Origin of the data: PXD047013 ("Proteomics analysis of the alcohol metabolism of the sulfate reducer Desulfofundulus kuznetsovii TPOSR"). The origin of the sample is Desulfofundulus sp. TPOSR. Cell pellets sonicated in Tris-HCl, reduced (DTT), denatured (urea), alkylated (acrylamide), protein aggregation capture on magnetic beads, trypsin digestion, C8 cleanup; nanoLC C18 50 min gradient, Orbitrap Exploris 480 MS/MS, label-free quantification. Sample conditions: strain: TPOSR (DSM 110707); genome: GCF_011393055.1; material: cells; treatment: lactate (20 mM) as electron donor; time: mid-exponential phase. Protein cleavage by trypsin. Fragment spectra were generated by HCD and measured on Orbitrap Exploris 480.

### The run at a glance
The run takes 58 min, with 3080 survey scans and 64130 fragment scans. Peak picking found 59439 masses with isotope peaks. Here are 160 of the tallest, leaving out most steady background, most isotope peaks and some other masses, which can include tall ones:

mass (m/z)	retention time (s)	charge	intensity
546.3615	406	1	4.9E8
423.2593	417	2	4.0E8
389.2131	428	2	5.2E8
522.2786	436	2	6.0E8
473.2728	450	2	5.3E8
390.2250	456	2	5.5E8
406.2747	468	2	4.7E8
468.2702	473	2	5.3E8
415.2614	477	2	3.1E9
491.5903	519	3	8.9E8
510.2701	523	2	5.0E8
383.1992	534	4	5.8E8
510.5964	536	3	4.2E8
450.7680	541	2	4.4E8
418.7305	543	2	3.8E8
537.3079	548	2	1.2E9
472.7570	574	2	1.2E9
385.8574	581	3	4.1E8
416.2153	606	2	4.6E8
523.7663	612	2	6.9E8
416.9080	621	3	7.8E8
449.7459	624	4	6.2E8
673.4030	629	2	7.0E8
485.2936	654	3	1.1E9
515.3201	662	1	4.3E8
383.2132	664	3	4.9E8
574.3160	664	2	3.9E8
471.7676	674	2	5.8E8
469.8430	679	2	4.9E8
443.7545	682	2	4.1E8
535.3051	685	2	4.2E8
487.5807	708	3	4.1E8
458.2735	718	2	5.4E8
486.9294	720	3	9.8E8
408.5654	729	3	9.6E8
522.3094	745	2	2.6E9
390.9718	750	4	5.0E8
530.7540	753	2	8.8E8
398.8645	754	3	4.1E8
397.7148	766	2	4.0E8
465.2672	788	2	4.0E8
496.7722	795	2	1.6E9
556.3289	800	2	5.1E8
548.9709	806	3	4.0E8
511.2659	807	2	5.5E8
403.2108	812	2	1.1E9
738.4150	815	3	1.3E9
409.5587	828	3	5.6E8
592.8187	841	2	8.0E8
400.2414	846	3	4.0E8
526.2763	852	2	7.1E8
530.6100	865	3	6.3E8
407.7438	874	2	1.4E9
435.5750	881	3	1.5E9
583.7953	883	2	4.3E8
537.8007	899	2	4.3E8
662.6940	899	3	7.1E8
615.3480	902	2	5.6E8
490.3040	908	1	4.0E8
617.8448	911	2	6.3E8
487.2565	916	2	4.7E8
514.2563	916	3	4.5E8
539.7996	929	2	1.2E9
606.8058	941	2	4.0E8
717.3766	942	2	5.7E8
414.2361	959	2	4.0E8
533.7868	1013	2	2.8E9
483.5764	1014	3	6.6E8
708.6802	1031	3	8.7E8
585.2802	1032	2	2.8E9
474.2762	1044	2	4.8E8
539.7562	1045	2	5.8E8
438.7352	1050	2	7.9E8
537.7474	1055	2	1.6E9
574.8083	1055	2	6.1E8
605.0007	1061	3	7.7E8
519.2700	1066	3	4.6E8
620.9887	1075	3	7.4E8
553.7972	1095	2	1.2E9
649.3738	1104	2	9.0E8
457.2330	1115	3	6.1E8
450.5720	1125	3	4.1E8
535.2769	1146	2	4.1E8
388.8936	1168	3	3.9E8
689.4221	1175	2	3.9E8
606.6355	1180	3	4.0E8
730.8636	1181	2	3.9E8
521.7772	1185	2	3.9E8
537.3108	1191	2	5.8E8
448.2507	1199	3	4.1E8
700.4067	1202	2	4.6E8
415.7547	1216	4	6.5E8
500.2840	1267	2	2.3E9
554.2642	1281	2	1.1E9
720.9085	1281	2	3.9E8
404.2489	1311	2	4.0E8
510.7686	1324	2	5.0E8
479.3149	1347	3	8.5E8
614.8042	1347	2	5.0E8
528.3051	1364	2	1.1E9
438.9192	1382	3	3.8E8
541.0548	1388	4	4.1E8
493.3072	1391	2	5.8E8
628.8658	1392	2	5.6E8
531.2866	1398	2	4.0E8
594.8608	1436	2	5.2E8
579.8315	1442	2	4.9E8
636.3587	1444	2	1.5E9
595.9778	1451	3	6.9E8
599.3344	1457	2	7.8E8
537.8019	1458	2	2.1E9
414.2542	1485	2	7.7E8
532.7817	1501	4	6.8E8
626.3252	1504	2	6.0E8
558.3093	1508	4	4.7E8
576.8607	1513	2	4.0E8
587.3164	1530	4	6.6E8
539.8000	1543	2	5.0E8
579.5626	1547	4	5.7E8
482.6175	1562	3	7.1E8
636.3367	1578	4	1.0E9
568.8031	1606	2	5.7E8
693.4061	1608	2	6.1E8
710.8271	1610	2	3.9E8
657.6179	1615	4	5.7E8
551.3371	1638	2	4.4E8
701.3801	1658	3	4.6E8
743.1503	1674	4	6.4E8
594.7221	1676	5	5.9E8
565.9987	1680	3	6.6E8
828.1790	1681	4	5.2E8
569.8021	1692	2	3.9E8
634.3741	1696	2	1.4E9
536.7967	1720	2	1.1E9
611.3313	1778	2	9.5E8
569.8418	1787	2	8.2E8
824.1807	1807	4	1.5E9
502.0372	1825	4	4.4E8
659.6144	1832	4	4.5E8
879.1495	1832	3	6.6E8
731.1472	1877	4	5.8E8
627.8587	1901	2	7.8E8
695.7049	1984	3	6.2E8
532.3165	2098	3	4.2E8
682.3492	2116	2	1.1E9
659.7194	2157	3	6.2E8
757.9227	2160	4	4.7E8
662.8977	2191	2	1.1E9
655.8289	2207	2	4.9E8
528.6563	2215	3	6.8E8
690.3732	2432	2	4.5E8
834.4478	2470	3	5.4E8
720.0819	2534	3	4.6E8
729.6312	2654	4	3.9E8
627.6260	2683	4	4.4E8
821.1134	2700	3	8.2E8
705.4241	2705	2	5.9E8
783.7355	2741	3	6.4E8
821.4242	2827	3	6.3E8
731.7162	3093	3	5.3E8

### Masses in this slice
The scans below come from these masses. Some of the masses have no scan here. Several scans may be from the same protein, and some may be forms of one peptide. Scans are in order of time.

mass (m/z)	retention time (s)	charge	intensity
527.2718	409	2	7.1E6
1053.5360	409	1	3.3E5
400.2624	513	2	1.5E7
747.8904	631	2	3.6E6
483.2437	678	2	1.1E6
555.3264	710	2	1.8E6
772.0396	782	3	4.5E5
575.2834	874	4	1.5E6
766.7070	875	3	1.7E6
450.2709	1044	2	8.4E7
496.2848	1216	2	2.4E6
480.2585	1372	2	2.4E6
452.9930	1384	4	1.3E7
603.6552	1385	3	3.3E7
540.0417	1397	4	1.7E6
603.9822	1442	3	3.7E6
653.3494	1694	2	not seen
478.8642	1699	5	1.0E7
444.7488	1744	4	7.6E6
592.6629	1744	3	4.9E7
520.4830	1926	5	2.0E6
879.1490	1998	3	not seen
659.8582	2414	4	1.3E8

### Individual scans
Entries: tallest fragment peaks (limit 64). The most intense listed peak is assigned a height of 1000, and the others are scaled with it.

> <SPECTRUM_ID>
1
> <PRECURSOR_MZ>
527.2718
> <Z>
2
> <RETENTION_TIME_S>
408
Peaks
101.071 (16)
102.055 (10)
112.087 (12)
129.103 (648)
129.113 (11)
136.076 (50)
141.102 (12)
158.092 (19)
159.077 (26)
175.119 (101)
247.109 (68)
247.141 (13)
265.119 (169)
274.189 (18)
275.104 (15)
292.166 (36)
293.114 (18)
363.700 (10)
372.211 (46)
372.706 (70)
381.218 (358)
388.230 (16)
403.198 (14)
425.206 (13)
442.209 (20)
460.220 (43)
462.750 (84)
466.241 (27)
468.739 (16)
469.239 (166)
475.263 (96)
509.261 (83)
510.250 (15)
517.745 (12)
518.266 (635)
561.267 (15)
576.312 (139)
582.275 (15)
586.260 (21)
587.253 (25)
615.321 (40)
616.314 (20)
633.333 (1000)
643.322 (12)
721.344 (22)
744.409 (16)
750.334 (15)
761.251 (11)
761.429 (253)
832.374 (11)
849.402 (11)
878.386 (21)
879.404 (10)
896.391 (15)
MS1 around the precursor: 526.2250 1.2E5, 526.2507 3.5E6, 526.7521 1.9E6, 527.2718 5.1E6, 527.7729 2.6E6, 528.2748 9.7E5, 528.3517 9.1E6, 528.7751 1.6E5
Explained peaks: 175.119 is y1 +R, 274.189 is y2 +V, 388.230 is y3 +N, 475.263 is y4 +S, 576.312 is y5 +T, 633.333 is y6 +G, 761.429 is y7 +K, 381.218 is y7²⁺, 462.750 is y8²⁺ +Y, 293.114 is b2 +EY, 158.092 is y1-NH3, 615.321 is y6-H2O, 744.409 is y7-NH3, 372.211 is y7-H2O²⁺, 372.706 is y7-NH3²⁺, 275.104 is b2-H2O, 403.198 is b3-H2O, 460.220 is b4-H2O, 561.267 is b5-H2O, 102.055 is a1, 265.119 is a2, 518.266 is precursor-H2O²⁺, 159.077 is internal GT, 292.166 is internal YK, 112.087 is imm R-NH3, 129.113 is imm R, 136.076 is imm Y
Top hit: EYKGTSNVR (prob. 0.99)

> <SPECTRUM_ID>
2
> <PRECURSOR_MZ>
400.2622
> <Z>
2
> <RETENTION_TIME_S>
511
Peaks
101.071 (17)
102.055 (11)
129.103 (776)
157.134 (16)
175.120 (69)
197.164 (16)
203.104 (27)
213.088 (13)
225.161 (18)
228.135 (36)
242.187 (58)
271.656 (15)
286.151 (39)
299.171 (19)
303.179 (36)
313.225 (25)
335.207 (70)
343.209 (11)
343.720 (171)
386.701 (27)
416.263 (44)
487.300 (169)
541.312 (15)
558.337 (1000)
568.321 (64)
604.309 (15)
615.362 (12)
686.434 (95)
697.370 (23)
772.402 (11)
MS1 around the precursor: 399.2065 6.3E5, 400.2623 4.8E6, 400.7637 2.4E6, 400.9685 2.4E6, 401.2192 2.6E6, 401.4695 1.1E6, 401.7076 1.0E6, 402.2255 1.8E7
Explained peaks: 175.120 is y1 +R, 303.179 is y2 +Q, 416.263 is y3 +I, 487.300 is y4 +A, 558.337 is y5 +A, 686.434 is y6 +K, 343.720 is y6²⁺, 242.187 is b2 +LK, 313.225 is b3 +A, 286.151 is y2-NH3, 541.312 is y5-NH3, 335.207 is y6-NH3²⁺, 225.161 is b2-NH3, 101.071 is imm Q
Top hit: LKAAIQR (prob. 0.99)

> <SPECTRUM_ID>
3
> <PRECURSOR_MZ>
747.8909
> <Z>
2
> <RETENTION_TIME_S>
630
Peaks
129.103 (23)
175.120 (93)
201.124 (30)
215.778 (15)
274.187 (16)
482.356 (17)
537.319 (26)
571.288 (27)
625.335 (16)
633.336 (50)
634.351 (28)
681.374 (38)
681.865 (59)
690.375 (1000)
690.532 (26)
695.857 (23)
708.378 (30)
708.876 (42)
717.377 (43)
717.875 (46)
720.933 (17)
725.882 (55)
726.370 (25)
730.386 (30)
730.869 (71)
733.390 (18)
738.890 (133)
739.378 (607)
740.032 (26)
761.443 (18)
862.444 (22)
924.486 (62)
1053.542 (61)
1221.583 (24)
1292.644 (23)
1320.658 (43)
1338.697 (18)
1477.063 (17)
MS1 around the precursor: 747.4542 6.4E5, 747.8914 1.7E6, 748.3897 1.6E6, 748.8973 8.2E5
Compared with scan 1, the neutral mass is about 441.24 Da heavier. Recurring here: scan 1's y1, y2 and y6.
Explained peaks: 175.120 is y1 +R, 274.187 is y2 +V, 633.336 is y6, 924.486 is y8 +YK, 1053.542 is y9 +E, 690.375 is y12²⁺ +IGR, 571.288 is b5, 862.444 is b7 +YK, 1221.583 is b11, 1320.658 is b12 +V, 681.374 is y12-H2O²⁺, 681.865 is y12-NH3²⁺, 201.124 is a2, 738.890 is precursor-H2O²⁺, 739.378 is precursor-NH3²⁺
Top hit: DIGREYKGTSNVR (prob. 0.99)

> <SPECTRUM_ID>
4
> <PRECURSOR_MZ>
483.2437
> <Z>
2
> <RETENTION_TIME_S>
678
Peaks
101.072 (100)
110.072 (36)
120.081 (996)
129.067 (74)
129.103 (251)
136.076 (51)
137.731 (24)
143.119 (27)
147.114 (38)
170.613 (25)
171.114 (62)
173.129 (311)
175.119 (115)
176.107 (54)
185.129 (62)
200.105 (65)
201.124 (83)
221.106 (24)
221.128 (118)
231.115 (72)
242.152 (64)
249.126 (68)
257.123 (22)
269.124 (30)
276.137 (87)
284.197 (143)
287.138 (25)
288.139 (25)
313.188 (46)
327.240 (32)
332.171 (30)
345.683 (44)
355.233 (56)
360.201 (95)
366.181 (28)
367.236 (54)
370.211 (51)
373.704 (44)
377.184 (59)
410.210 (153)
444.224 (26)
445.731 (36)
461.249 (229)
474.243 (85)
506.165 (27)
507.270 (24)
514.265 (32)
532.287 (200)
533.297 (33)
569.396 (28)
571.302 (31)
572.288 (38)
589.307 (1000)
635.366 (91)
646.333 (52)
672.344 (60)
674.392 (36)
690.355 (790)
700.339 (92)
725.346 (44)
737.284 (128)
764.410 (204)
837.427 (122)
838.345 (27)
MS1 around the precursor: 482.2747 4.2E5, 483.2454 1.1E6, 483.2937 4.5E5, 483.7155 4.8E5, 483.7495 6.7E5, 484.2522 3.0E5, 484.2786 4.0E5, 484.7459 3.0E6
Explained peaks: 175.119 is y1 +R, 360.201 is y3 +GQ, 461.249 is y4 +T, 532.287 is y5 +A, 589.307 is y6 +G, 690.355 is y7 +T, 345.683 is y7²⁺, 837.427 is y8 +F, 129.067 is b2 +GA, 276.137 is b3 +F, 377.184 is b4 +T, 444.224 is y4-NH3, 571.302 is y6-H2O, 572.288 is y6-NH3, 672.344 is y7-H2O, 410.210 is y8-H2O²⁺, 445.731 is y9-H2O²⁺, 101.072 is a2, 474.243 is precursor-H2O²⁺, 221.128 is internal FT-CO, 231.115 is internal FT-H2O, 249.126 is internal FT, 269.124 is internal TGQ-H2O, 287.138 is internal TGQ, 120.081 is imm F
Top hit: GAFTGATGQR (prob. 0.99)

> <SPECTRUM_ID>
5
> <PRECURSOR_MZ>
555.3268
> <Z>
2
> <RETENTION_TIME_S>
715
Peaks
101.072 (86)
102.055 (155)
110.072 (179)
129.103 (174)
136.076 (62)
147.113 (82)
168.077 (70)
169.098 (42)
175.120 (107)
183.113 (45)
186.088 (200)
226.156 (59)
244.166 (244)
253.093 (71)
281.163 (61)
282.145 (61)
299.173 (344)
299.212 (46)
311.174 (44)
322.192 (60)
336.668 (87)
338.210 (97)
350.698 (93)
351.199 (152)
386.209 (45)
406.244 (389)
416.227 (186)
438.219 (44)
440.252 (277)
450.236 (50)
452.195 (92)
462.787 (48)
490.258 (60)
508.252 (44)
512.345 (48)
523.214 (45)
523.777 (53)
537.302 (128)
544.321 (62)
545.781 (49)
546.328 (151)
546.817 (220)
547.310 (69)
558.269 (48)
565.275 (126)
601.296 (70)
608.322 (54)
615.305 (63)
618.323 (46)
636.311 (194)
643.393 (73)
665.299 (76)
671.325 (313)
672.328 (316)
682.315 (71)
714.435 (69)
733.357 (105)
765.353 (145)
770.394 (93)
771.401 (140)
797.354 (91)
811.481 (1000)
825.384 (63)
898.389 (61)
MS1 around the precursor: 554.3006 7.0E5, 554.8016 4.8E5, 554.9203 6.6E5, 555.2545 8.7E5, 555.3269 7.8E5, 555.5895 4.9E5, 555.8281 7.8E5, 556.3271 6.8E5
Explained peaks: 175.120 is y1 +R, 416.227 is y4 +PGS, 544.321 is y5 +K, 643.393 is y6 +V, 714.435 is y7 +A, 811.481 is y8 +P, 406.244 is y8²⁺, 462.787 is y9²⁺ +I, 186.088 is b2 +QG, 299.173 is b3 +I, 168.077 is b2-H2O, 281.163 is b3-H2O, 282.145 is b3-NH3, 450.236 is b5-NH3, 101.072 is a1, 546.328 is precursor-H2O²⁺, 546.817 is precursor-NH3²⁺, 169.098 is internal PA, 226.156 is internal KP
Top hit: QGIPAVKPGSR (prob. 0.99)
Probable co-eluting peptide: IAHDAGAETDQYM[+15.9949]PK, charge 3, m/z 554.92; its peaks: 147.113 is y1, 244.166 is y2, 508.252 is b5, 565.275 is b6, 636.311 is b7, 765.353 is b8, 797.354 is y6

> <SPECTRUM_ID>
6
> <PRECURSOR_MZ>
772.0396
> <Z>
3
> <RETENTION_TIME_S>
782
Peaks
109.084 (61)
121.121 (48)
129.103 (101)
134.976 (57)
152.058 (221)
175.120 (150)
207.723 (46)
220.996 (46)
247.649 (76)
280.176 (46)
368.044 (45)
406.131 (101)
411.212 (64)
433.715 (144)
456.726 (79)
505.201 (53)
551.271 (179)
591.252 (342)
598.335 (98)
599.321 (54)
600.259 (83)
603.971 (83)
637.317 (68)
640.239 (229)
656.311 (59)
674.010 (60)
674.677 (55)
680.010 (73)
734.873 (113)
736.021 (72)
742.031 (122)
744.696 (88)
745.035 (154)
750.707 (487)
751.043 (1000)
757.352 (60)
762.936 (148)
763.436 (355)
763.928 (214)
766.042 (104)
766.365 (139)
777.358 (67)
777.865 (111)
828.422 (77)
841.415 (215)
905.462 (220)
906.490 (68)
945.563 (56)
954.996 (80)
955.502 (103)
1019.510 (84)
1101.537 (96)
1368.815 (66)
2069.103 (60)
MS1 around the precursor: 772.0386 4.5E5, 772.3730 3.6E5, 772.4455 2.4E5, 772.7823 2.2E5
Explained peaks: 175.120 is y1 +R, 247.649 is y3²⁺ +YR, 433.715 is y6²⁺ +EQD, 656.311 is y11²⁺, 777.358 is y13²⁺ +EI, 841.415 is y14²⁺ +K, 905.462 is y15²⁺ +K, 954.996 is y16²⁺ +V, 1019.510 is y17²⁺ +E, 406.131 is b3 +M[+15.9949]EE, 505.201 is b4 +V, 750.707 is precursor-CH4SO³⁺, 766.042 is precursor-H2O³⁺, 766.365 is precursor-NH3³⁺, 751.043 is precursor-CH4SO³⁺+i, 777.865 is y13²⁺+i, 955.502 is y16²⁺+i
Top hit: M[+15.9949]EEVKKEIAATSDEQDYRR (prob. 0.99)

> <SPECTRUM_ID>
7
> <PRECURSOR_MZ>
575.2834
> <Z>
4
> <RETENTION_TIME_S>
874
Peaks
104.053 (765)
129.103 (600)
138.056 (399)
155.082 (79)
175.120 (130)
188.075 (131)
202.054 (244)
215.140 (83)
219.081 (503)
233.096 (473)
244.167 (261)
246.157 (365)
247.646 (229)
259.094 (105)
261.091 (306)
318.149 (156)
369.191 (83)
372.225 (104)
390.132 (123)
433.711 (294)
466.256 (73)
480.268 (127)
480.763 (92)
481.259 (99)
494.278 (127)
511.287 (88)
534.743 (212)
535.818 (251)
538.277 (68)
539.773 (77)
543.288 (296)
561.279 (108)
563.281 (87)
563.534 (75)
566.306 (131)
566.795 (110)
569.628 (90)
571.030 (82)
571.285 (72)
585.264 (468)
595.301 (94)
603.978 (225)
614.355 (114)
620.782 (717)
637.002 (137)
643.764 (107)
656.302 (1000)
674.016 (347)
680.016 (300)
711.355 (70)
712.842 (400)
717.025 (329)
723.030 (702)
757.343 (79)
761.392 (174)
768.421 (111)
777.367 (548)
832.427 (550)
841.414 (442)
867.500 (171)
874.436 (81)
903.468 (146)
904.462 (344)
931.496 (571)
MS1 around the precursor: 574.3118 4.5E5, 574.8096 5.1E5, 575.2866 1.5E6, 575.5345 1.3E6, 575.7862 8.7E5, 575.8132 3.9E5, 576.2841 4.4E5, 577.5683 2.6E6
Relative to scan 6, this peptide measures about 15.99 Da lighter. The peaks in common include scan 6's y1, y3²⁺, y6²⁺, y11²⁺, y13²⁺ and y14²⁺. Shifted by that mass: that scan's b3 to 390.132.
Explained peaks: 175.120 is y1 +R, 247.646 is y3²⁺ +YR, 369.191 is y5²⁺ +QD, 433.711 is y6²⁺ +E, 534.743 is y8²⁺ +SD, 585.264 is y9²⁺ +T, 620.782 is y10²⁺ +A, 656.302 is y11²⁺ +A, 712.842 is y12²⁺ +I, 777.367 is y13²⁺ +E, 841.414 is y14²⁺ +K, 561.279 is y14³⁺, 603.978 is y15³⁺ +K, 637.002 is y16³⁺ +V, 680.016 is y17³⁺ +E, 723.030 is y18³⁺ +E, 261.091 is b2 +ME, 390.132 is b3 +E, 874.436 is b7, 233.096 is a2, 571.030 is precursor-NH3⁴⁺, 259.094 is internal EE, 104.053 is imm M, 571.285 is precursor-NH3⁴⁺+i
Top hit: MEEVKKEIAATSDEQDYRR (prob. 0.99)
Probable co-eluting peptide: AM[+15.9949]VAM[+15.9949]ELGAPK, charge 2, m/z 575.29; its peaks: 219.081 is b2, 244.167 is y2, 318.149 is b3, 372.225 is y4, 614.355 is y6, 761.392 is y7, 832.427 is y8, 931.496 is y9

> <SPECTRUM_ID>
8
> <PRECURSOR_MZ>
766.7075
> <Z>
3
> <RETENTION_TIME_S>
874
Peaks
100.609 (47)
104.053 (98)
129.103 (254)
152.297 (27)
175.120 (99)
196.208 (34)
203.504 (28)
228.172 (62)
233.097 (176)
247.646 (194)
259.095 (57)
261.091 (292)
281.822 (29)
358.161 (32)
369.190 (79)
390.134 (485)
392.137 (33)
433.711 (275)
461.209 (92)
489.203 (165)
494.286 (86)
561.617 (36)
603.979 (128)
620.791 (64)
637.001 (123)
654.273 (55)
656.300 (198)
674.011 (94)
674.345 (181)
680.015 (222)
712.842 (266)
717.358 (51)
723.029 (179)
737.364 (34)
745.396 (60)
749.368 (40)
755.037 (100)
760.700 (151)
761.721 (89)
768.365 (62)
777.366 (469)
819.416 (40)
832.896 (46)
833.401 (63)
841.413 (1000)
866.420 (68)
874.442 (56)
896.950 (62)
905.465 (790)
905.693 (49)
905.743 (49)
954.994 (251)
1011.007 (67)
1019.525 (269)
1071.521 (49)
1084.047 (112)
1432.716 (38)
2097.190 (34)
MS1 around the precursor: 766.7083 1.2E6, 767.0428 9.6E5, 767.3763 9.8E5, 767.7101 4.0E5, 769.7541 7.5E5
The same neutral mass as scan 7, in a different charge state and at about the same time. The peaks in common include scan 7's y10²⁺, y11²⁺, y12²⁺, y13²⁺, y14²⁺, y16³⁺, y17³⁺ and y18³⁺.
Explained peaks: 175.120 is y1 +R, 494.286 is y3 +YR, 247.646 is y3²⁺, 737.364 is y5 +QD, 369.190 is y5²⁺, 866.420 is y6 +E, 433.711 is y6²⁺, 620.791 is y10²⁺, 656.300 is y11²⁺ +A, 712.842 is y12²⁺ +I, 777.366 is y13²⁺ +E, 841.413 is y14²⁺ +K, 905.465 is y15²⁺ +K, 954.994 is y16²⁺ +V, 637.001 is y16³⁺, 1019.525 is y17²⁺ +E, 680.015 is y17³⁺, 1084.047 is y18²⁺ +E, 723.029 is y18³⁺, 261.091 is b2 +ME, 390.134 is b3 +E, 489.203 is b4 +V, 745.396 is b6 +KK, 874.442 is b7 +E, 1432.716 is b13, 768.365 is y13-H2O²⁺, 832.896 is y14-NH3²⁺, 896.950 is y15-NH3²⁺, 1011.007 is y17-NH3²⁺, 233.097 is a2, 461.209 is a4, 760.700 is precursor-H2O³⁺, 228.172 is internal VK, 259.095 is internal EE, 358.161 is internal EEV, 104.053 is imm M, 833.401 is y14-NH3²⁺+i
Top hit: MEEVKKEIAATSDEQDYRR (prob. 0.99)

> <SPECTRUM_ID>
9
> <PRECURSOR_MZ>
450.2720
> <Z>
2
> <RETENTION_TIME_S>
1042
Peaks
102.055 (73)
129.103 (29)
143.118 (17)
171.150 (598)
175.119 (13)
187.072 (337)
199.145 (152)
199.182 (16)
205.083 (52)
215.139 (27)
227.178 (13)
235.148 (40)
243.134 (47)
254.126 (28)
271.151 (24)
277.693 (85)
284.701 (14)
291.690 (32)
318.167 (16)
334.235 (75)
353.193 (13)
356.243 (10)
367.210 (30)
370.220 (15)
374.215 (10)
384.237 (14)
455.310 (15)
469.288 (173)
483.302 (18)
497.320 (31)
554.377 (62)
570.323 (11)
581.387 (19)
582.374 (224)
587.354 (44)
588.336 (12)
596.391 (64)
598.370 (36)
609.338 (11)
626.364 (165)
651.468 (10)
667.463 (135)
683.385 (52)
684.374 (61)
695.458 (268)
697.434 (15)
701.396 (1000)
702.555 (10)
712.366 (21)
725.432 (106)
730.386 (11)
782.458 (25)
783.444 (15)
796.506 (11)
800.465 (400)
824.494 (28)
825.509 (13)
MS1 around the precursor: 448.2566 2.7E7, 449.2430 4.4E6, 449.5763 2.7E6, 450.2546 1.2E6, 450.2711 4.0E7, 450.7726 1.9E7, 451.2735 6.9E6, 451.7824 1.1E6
Explained peaks: 205.083 is y2 +EG, 318.167 is y3 +L, 587.354 is y5 +RI, 701.396 is y6 +N, 800.465 is y7 +V, 199.145 is b2 +VV, 469.288 is b4 +NR, 235.148 is b4²⁺, 582.374 is b5 +I, 291.690 is b5²⁺, 695.458 is b6 +L, 824.494 is b7 +E, 187.072 is y2-H2O, 570.323 is y5-NH3, 683.385 is y6-H2O, 684.374 is y6-NH3, 782.458 is y7-H2O, 783.444 is y7-NH3, 171.150 is a2, 554.377 is a5, 667.463 is a6, 796.506 is a7, 199.182 is internal IL-CO, 215.139 is internal LE-CO, 227.178 is internal IL, 243.134 is internal LE, 271.151 is internal NR, 370.220 is internal VNR, 384.237 is internal NRI, 483.302 is internal VNRI, 497.320 is internal NRIL, 102.055 is imm E
Top hit: VVNRILEG (prob. 0.99)

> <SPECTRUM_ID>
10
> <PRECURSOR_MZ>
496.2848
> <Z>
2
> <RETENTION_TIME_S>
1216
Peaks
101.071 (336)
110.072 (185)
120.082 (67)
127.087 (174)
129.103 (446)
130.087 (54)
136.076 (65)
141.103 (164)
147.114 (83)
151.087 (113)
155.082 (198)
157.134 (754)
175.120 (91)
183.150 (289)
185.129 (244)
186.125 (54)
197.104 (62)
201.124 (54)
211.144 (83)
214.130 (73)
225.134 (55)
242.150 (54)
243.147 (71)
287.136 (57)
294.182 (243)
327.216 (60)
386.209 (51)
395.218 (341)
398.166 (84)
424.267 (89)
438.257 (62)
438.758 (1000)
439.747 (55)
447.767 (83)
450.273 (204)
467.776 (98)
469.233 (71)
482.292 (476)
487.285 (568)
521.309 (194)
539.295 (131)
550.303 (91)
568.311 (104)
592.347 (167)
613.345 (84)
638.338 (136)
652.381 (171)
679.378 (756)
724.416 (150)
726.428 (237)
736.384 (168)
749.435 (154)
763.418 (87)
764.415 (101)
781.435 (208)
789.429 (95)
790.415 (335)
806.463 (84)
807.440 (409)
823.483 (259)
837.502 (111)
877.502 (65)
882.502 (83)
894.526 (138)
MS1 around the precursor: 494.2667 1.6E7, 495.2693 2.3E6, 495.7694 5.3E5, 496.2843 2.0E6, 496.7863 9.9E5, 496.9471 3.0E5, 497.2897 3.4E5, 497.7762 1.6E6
Explained peaks: 147.114 is y1 +K, 294.182 is y2 +F, 450.273 is y4 +GV, 521.309 is y5 +A, 592.347 is y6 +A, 679.378 is y7 +S, 807.440 is y8 +Q, 185.129 is b2 +AL, 129.103 is y1-H2O, 130.087 is y1-NH3, 789.429 is y8-H2O, 790.415 is y8-NH3, 395.218 is y8-H2O²⁺, 157.134 is a2, 287.136 is internal QSA, 101.071 is imm Q, 120.082 is imm F
Top hit: ALQSAAGVFK (prob. 0.99)

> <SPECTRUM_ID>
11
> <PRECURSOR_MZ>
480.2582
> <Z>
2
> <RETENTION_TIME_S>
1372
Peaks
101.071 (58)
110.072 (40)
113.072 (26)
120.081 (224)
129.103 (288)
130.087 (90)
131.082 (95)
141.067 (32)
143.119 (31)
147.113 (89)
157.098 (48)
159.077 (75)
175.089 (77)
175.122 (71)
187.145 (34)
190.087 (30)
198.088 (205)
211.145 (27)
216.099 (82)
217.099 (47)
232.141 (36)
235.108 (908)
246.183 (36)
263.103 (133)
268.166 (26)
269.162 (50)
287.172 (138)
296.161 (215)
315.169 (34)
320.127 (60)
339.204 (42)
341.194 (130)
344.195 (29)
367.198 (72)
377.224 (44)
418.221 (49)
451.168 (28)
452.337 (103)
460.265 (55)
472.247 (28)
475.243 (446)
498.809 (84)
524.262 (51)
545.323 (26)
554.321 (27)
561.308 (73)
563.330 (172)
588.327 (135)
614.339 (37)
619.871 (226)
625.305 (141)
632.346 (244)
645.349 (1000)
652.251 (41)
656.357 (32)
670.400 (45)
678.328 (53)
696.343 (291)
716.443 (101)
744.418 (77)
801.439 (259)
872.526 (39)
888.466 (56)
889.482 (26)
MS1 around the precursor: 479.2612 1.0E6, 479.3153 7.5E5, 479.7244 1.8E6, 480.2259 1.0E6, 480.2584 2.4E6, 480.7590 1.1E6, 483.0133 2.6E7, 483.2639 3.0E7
Explained peaks: 175.122 is y1 +R, 232.141 is y2 +G, 418.221 is y3 +W, 475.243 is y4 +G, 588.327 is y5 +I, 645.349 is y6 +G, 744.418 is y7 +V, 801.439 is y8 +G, 888.466 is y9 +S, 159.077 is b2 +AS, 216.099 is b3 +G, 315.169 is b4 +V, 141.067 is b2-H2O, 198.088 is b3-H2O, 131.082 is a2, 287.172 is a4
Top hit: ASGVGIGWGR (prob. 0.99)

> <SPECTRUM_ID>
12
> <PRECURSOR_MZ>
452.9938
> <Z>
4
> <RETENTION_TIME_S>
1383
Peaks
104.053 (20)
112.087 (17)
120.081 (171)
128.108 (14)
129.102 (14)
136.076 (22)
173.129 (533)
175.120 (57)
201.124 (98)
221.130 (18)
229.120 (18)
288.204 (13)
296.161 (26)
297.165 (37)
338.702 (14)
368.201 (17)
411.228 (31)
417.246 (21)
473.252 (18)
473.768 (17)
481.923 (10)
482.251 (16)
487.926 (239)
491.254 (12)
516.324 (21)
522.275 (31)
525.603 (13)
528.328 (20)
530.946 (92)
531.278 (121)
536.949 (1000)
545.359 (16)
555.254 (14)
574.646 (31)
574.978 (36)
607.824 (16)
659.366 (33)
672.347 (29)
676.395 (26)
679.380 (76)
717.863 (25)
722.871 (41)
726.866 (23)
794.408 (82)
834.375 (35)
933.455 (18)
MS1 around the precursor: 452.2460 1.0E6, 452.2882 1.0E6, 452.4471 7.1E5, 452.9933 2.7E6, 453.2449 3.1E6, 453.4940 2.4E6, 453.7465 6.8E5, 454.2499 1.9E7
Explained peaks: 175.120 is y1 +R, 545.359 is y4 +TLR, 676.395 is y5 +M, 338.702 is y5²⁺, 473.768 is y8²⁺ +NGV, 411.228 is y10³⁺ +RE, 487.926 is y12³⁺ +TE, 536.949 is y13³⁺ +F, 574.646 is y14³⁺ +L, 201.124 is b2 +SL, 528.328 is y4-NH3, 659.366 is y5-NH3, 607.824 is y10-NH3²⁺, 672.347 is y11-NH3²⁺, 722.871 is y12-NH3²⁺, 173.129 is a2, 491.254 is internal LFTE, 104.053 is imm M, 112.087 is imm R-NH3, 120.081 is imm F, 574.978 is y14³⁺+i
Top hit: SLFTERENGVMTLRR (prob. 0.99)

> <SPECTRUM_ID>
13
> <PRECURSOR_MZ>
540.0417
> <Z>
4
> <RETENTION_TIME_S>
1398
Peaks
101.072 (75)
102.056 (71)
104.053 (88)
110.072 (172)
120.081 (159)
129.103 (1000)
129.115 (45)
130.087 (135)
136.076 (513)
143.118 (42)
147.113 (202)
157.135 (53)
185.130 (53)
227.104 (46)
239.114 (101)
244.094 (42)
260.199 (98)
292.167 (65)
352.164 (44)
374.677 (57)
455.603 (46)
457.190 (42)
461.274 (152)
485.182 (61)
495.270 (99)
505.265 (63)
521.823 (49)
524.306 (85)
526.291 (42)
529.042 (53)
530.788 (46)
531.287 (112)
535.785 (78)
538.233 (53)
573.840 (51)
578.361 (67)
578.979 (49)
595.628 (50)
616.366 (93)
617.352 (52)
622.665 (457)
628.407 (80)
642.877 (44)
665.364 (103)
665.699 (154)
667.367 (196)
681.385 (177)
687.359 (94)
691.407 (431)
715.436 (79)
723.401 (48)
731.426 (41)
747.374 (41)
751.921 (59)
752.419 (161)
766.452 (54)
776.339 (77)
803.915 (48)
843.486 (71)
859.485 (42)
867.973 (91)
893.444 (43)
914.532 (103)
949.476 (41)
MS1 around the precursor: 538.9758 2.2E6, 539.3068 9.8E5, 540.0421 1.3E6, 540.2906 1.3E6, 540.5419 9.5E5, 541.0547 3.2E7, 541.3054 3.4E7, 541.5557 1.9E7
Explained peaks: 147.113 is y1 +K, 260.199 is y2 +L, 616.366 is y5 +NEI, 715.436 is y6 +V, 843.486 is y7 +Q, 914.532 is y8 +A, 521.823 is y9²⁺ +K, 578.361 is y10²⁺ +I, 642.877 is y11²⁺ +E, 691.407 is y12²⁺ +P, 461.274 is y12³⁺, 867.973 is y15²⁺ +DTH, 578.979 is y15³⁺, 622.665 is y16³⁺ +M, 665.364 is y17³⁺ +K, 292.167 is b2 +YK, 538.233 is b4 +MD, 776.339 is b6 +TH, 595.628 is b15³⁺, 949.476 is b16²⁺ +I, 129.103 is y1-H2O, 130.087 is y1-NH3, 535.785 is precursor-NH3⁴⁺, 227.104 is internal PE, 239.114 is internal TH, 244.094 is internal NE, 485.182 is internal MDTH, 101.072 is imm Q, 102.056 is imm E, 104.053 is imm M, 110.072 is imm H, 136.076 is imm Y, 665.699 is y17³⁺+i
Top hit: YKMDTHPEIKAQVNEILK (prob. 0.99)

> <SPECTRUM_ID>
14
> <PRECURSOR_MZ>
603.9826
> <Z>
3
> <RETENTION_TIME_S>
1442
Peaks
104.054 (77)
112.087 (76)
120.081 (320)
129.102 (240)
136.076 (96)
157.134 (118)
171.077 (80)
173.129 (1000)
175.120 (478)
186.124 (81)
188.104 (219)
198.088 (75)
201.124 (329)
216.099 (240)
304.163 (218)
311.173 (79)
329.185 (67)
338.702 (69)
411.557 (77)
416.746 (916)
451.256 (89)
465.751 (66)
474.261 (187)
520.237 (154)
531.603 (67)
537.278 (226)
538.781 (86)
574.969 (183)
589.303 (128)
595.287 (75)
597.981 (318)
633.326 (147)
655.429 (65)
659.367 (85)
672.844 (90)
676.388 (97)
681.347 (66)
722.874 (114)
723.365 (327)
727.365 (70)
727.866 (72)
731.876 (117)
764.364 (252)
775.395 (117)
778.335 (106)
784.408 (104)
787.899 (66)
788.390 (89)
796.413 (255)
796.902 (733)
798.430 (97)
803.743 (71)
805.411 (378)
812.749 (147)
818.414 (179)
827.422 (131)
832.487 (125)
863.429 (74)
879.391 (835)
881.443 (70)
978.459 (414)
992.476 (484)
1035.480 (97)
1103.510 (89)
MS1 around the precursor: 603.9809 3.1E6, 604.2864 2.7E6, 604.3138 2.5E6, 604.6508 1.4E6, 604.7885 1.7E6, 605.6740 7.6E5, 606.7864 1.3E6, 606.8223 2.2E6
Relative to scan 12, the neutral mass is about 0.98 Da heavier. Shared peaks include scan 12's b2, y1, y5 and y5²⁺. Moved by the same mass, divided by the ion's charge: scan 12's y8²⁺ to 474.261, y13³⁺ to 537.278, y14³⁺ to 574.969.
Explained peaks: 175.120 is y1 +R, 676.388 is y5, 338.702 is y5²⁺, 832.487 is y7 +GV, 416.746 is y7²⁺, 474.261 is y8²⁺ +N[+0.9840], 538.781 is y9²⁺ +E, 681.347 is y11²⁺ +ER, 731.876 is y12²⁺ +T, 805.411 is y13²⁺ +F, 537.278 is y13³⁺, 574.969 is y14³⁺ +L, 201.124 is b2 +SL, 863.429 is b7, 978.459 is b8 +N[+0.9840], 1035.480 is b9 +G, 818.414 is b14²⁺, 659.367 is y5-NH3, 465.751 is y8-NH3²⁺, 672.844 is y11-NH3²⁺, 722.874 is y12-H2O²⁺, 723.365 is y12-NH3²⁺, 796.413 is y13-H2O²⁺, 796.902 is y13-NH3²⁺, 173.129 is a2, 597.981 is precursor-H2O³⁺, 104.054 is imm M, 112.087 is imm R-NH3, 120.081 is imm F
Top hit: SLFTEREN[+0.9840]GVMTLRR (prob. 0.99)

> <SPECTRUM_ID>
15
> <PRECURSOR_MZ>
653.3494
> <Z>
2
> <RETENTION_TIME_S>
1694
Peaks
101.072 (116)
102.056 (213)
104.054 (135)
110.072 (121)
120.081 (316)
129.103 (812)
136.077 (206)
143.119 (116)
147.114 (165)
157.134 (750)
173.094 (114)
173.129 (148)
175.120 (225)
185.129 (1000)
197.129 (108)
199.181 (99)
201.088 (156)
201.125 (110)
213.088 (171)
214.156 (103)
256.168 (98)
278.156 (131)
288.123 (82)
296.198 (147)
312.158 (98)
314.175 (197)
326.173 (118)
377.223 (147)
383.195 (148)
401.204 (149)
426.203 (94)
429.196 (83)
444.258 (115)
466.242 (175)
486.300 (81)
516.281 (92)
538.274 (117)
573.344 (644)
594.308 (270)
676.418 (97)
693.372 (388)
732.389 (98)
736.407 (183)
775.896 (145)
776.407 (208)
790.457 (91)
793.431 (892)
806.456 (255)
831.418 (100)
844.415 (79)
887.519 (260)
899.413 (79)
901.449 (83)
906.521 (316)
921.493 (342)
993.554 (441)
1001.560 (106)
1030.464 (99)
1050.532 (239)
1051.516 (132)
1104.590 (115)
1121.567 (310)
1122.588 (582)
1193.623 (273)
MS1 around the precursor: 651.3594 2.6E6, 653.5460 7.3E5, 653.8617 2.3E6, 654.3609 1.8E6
Explained peaks: 175.120 is y1 +R, 466.242 is y4 +GYA, 594.308 is y5 +Q, 693.372 is y6 +V, 806.456 is y7 +I, 921.493 is y8 +D, 1050.532 is y9 +E, 1121.567 is y10 +A, 185.129 is b2 +AL, 256.168 is b3 +A, 157.134 is a2, 314.175 is internal LAE, 101.072 is imm Q, 102.056 is imm E, 136.077 is imm Y
Top hit: ALAEDIVQGYAR (prob. 0.99)

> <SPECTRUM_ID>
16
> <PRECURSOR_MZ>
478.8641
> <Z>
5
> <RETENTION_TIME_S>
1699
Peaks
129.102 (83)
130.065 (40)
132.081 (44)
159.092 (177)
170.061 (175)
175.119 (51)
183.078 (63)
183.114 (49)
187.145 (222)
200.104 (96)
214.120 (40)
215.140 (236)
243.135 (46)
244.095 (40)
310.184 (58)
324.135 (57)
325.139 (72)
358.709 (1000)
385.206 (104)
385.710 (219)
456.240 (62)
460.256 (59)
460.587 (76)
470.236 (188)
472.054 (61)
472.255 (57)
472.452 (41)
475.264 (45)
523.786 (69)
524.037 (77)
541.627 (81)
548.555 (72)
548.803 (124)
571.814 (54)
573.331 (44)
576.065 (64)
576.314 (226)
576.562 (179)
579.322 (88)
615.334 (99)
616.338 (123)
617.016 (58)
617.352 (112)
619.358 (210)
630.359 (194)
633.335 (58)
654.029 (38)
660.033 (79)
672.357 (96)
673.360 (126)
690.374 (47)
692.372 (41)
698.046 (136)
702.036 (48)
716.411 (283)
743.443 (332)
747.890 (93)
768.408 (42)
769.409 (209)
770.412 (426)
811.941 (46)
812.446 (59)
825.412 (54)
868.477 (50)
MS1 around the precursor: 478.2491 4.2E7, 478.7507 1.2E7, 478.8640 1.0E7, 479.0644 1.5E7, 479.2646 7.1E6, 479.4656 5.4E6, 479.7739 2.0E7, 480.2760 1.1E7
Relative to scan 3, this peptide measures about 895.52 Da heavier. Shared peaks include that scan's y1, y6 and y12²⁺.
Explained peaks: 175.119 is y1 +R, 475.264 is y4 +SNV, 576.314 is y5 +T, 633.335 is y6 +G, 690.374 is y12²⁺, 460.587 is y12³⁺, 747.890 is y13²⁺ +D, 811.941 is y14²⁺ +K, 541.627 is y14³⁺, 868.477 is y15²⁺ +L, 579.322 is y15³⁺, 617.016 is y16³⁺ +I, 660.033 is y17³⁺ +E, 698.046 is y18³⁺ +N, 200.104 is b2 +AQ, 183.078 is b2-NH3, 617.352 is y16³⁺+i, 812.446 is y14²⁺+i
Top hit: AQVNEILKDIGREYKGTSNVR (prob. 0.99)

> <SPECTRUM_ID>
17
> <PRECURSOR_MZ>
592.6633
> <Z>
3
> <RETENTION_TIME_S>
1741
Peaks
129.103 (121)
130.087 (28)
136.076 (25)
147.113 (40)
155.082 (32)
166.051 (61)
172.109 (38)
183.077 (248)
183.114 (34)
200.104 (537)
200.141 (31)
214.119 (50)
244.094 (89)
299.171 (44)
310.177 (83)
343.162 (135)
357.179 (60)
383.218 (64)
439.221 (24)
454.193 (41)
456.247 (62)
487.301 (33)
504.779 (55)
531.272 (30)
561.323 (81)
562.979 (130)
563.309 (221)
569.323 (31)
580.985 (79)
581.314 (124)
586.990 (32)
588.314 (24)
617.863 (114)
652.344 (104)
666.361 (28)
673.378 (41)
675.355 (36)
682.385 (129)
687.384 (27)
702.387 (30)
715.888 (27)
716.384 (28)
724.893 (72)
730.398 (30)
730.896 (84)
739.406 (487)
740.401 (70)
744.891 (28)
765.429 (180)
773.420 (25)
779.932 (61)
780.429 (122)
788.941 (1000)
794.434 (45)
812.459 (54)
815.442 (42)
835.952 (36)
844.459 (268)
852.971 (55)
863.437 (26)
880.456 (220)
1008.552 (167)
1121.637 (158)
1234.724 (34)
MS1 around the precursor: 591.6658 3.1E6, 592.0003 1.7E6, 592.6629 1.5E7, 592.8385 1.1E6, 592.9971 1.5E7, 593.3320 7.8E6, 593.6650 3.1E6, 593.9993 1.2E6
Relative to scan 16, this peptide measures about 614.32 Da lighter. Recurring here: scan 16's b2. Shifted by that mass, divided by the ion's charge: that scan's y12²⁺ to 383.218 (y6²⁺ here), y14²⁺ to 504.779 (y8²⁺ here), y15²⁺ to 561.323 (y9²⁺ here).
Explained peaks: 147.113 is y1 +K, 310.177 is y2 +Y, 439.221 is y3 +E, 652.344 is y5 +GR, 765.429 is y6 +I, 383.218 is y6²⁺, 880.456 is y7 +D, 1008.552 is y8 +K, 504.779 is y8²⁺, 1121.637 is y9 +L, 561.323 is y9²⁺, 1234.724 is y10 +I, 617.863 is y10²⁺, 682.385 is y11²⁺ +E, 739.406 is y12²⁺ +N, 788.941 is y13²⁺ +V, 852.971 is y14²⁺ +Q, 200.104 is b2 +AQ, 299.171 is b3 +V, 815.442 is b14²⁺, 129.103 is y1-H2O, 130.087 is y1-NH3, 863.437 is y7-NH3, 673.378 is y11-H2O²⁺, 730.398 is y12-H2O²⁺, 730.896 is y12-NH3²⁺, 779.932 is y13-H2O²⁺, 780.429 is y13-NH3²⁺, 844.459 is y14-NH3²⁺, 183.077 is b2-NH3, 724.893 is b13-H2O²⁺, 172.109 is a2, 586.990 is precursor-NH3³⁺, 214.119 is internal VN, 244.094 is internal NE, 343.162 is internal VNE, 357.179 is internal NEI, 456.247 is internal VNEI, 136.076 is imm Y
Top hit: AQVNEILKDIGREYK (prob. 0.99)

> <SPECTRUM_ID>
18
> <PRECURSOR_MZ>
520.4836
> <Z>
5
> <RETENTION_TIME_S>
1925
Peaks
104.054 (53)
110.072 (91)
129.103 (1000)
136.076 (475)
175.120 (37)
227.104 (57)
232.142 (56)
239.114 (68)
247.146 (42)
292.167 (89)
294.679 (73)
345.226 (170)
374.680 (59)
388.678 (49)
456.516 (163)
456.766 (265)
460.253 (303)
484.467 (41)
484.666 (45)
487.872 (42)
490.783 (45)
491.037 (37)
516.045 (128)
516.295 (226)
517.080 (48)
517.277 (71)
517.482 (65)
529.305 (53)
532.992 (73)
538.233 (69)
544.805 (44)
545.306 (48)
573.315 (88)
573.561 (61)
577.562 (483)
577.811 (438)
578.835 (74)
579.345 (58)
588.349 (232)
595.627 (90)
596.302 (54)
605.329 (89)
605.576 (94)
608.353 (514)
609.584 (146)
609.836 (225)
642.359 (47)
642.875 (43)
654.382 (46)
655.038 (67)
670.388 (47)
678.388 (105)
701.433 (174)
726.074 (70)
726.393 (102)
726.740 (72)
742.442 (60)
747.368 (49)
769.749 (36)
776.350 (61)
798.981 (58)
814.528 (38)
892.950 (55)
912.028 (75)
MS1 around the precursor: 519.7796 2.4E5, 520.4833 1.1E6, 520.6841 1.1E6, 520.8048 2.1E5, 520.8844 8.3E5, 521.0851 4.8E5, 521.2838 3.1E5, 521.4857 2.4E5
Relative to scan 13, this peptide measures about 441.24 Da heavier. The peaks in common include that scan's b2, b4, b6 and b15³⁺. Shifted by that mass, divided by the ion's charge: scan 13's y1 to 588.349 (y5 here), y2 to 701.433 (y6 here), y9²⁺ to 742.442 (y13²⁺ here), y10²⁺ to 798.981 (y14²⁺ here), y12²⁺ to 912.028 (y16²⁺ here).
Explained peaks: 175.120 is y1 +R, 232.142 is y2 +G, 345.226 is y3 +I, 460.253 is y4 +D, 588.349 is y5 +K, 294.679 is y5²⁺, 701.433 is y6 +L, 814.528 is y7 +I, 529.305 is y9²⁺ +NE, 578.835 is y10²⁺ +V, 642.875 is y11²⁺ +Q, 678.388 is y12²⁺ +A, 742.442 is y13²⁺ +K, 798.981 is y14²⁺ +I, 532.992 is y14³⁺, 912.028 is y16²⁺ +PE, 608.353 is y16³⁺, 726.074 is y19³⁺ +DTH, 769.749 is y20³⁺ +M, 487.872 is y21⁵⁺ +K, 292.167 is b2 +YK, 538.233 is b4 +MD, 776.350 is b6 +TH, 388.678 is b6²⁺, 892.950 is b15²⁺, 595.627 is b15³⁺, 517.080 is precursor-NH3⁵⁺, 227.104 is internal PE, 239.114 is internal TH, 104.054 is imm M, 110.072 is imm H, 136.076 is imm Y, 517.277 is precursor-NH3⁵⁺+i, 517.482 is precursor-NH3⁵⁺+2i
Top hit: YKMDTHPEIKAQVNEILKDIGR (prob. 0.99)

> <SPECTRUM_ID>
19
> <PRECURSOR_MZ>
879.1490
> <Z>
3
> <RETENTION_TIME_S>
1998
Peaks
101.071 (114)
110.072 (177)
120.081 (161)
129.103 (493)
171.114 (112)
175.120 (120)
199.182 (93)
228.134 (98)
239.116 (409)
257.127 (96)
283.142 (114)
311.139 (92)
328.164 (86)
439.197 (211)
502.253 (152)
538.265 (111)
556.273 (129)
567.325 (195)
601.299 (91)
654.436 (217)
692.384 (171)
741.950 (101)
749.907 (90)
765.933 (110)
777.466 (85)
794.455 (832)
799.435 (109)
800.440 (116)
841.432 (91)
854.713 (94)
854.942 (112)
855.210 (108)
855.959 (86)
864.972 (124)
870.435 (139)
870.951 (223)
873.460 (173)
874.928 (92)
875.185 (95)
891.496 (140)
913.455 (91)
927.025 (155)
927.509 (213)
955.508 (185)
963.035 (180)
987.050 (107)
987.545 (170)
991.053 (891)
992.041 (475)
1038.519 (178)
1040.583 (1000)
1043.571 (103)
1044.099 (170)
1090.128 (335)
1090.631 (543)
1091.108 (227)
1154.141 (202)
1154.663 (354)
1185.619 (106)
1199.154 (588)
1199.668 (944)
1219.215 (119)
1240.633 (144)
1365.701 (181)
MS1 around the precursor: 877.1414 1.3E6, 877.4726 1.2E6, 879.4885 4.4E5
Explained peaks: 175.120 is y1 +R, 654.436 is y6, 692.384 is y13²⁺, 749.907 is y14²⁺ +D, 799.435 is y15²⁺ +V, 891.496 is y17²⁺ +AL, 927.025 is y18²⁺ +A, 991.053 is y20²⁺ +GA, 1040.583 is y21²⁺ +V, 1090.128 is y22²⁺ +V, 1154.141 is y23²⁺ +Q, 556.273 is b6, 311.139 is b4-H2O, 439.197 is b5-H2O, 538.265 is b6-H2O, 873.460 is precursor-NH3³⁺, 228.134 is internal VGA, 257.127 is internal GAQ, 328.164 is internal AGAQ, 101.071 is imm Q, 1090.631 is y22²⁺+i
Top hit: EAGAQVVGAAALVDRSNGTVDLGVPLR (prob. 0.90)

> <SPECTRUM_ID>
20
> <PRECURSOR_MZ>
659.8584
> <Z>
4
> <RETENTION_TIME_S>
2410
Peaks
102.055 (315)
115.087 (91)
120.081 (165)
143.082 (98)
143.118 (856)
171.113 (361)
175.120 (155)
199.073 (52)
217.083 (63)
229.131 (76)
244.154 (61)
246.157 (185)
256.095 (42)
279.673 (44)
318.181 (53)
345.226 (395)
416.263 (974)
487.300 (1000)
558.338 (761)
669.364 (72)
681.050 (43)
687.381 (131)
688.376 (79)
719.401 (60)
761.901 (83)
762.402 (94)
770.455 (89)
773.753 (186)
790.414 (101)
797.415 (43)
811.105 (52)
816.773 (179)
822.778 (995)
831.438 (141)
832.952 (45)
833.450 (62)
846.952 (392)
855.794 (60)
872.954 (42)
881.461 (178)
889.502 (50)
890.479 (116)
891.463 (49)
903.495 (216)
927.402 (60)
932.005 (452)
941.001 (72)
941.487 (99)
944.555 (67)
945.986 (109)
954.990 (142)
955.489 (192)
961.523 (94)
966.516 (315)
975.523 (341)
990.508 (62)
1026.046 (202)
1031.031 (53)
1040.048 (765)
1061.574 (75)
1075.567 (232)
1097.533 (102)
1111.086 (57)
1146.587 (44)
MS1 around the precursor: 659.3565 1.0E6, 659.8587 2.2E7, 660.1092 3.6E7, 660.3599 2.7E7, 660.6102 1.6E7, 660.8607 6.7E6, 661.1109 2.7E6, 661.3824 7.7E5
Explained peaks: 831.438 is y14-H2O²⁺, 102.055 is imm E, 120.081 is imm F
Top hit: VTNRGLVDTVNFRFVDLVIEETV isolated at M+1 (prob. 0.35)

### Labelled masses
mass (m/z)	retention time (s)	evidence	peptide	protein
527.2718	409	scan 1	EYKGTSNVR	Heterodisulfide reductase subunit B (A0A1M6DMQ0)
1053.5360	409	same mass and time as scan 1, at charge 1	EYKGTSNVR	Heterodisulfide reductase subunit B (A0A1M6DMQ0)
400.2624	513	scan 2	LKAAIQR	Probable transcriptional regulatory protein SAMN02745219_01919 (A0A1M6H737)
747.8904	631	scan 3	DIGREYKGTSNVR	Heterodisulfide reductase subunit B (A0A1M6DMQ0)
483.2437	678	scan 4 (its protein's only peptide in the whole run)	GAFTGATGQR	Stage 0 sporulation protein A homolog (A0A6N7IL92) (rests on one peptide)
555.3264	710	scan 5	QGIPAVKPGSR	pyrE
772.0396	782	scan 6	M[+15.9949]EEVKKEIAATSDEQDYRR	DUF1640 domain-containing protein (A0A6N7IMW1)
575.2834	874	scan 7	MEEVKKEIAATSDEQDYRR	DUF1640 domain-containing protein (A0A6N7IMW1)
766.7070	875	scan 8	MEEVKKEIAATSDEQDYRR	DUF1640 domain-containing protein (A0A6N7IMW1)
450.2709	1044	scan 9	VVNRILEG	Heterodisulfide reductase subunit B (A0A1M6DMQ0)
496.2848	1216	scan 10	ALQSAAGVFK	Uncharacterized protein (A0A1M6CP59)
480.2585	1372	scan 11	ASGVGIGWGR	Iron only hydrogenase large subunit, C-terminal domain (A0A1M6EN10)
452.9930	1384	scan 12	SLFTERENGVMTLRR	pyrE
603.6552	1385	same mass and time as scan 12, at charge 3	SLFTERENGVMTLRR	pyrE
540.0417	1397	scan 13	YKMDTHPEIKAQVNEILK	Heterodisulfide reductase subunit B (A0A1M6DMQ0)
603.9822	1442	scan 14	SLFTEREN[+0.9840]GVMTLRR	pyrE
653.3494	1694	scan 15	ALAEDIVQGYAR	Iron only hydrogenase large subunit, C-terminal domain (A0A1M6EN10)
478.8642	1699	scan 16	AQVNEILKDIGREYKGTSNVR	Heterodisulfide reductase subunit B (A0A1M6DMQ0)
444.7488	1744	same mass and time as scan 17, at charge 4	AQVNEILKDIGREYK	Heterodisulfide reductase subunit B (A0A1M6DMQ0)
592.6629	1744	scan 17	AQVNEILKDIGREYK	Heterodisulfide reductase subunit B (A0A1M6DMQ0)
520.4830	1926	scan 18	YKMDTHPEIKAQVNEILKDIGR	Heterodisulfide reductase subunit B (A0A1M6DMQ0)
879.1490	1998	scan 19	EAGAQVVGAAALVDRSNGTVDLGVPLR	pyrE
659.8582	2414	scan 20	VTNRGLVDTVNFRFVDLVIEETV isolated at M+1 (only a guess)	-

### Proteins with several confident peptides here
- Scans 1, 3, 9, 13, 16, 17 and 18: 7 peptides of Heterodisulfide reductase subunit B (SAMN02745219_00973, A0A1M6DMQ0, Desulfofundulus thermosubterraneus). These scans cover residues 90-120 and 289-296 of its 296 residues.
- Scans 5, 12, 14 and 19: 3 peptides of Orotate phosphoribosyltransferase (pyrE, A0A1M6BSU9, Desulfofundulus thermosubterraneus). These scans cover residues 90-104, 136-162 and 182-192 of its 203 residues.
- Scans 11 and 15: 2 peptides of Iron only hydrogenase large subunit, C-terminal domain (SAMN02745219_01256, A0A1M6EN10, Desulfofundulus thermosubterraneus). These scans cover residues 242-251 and 389-400 of its 445 residues.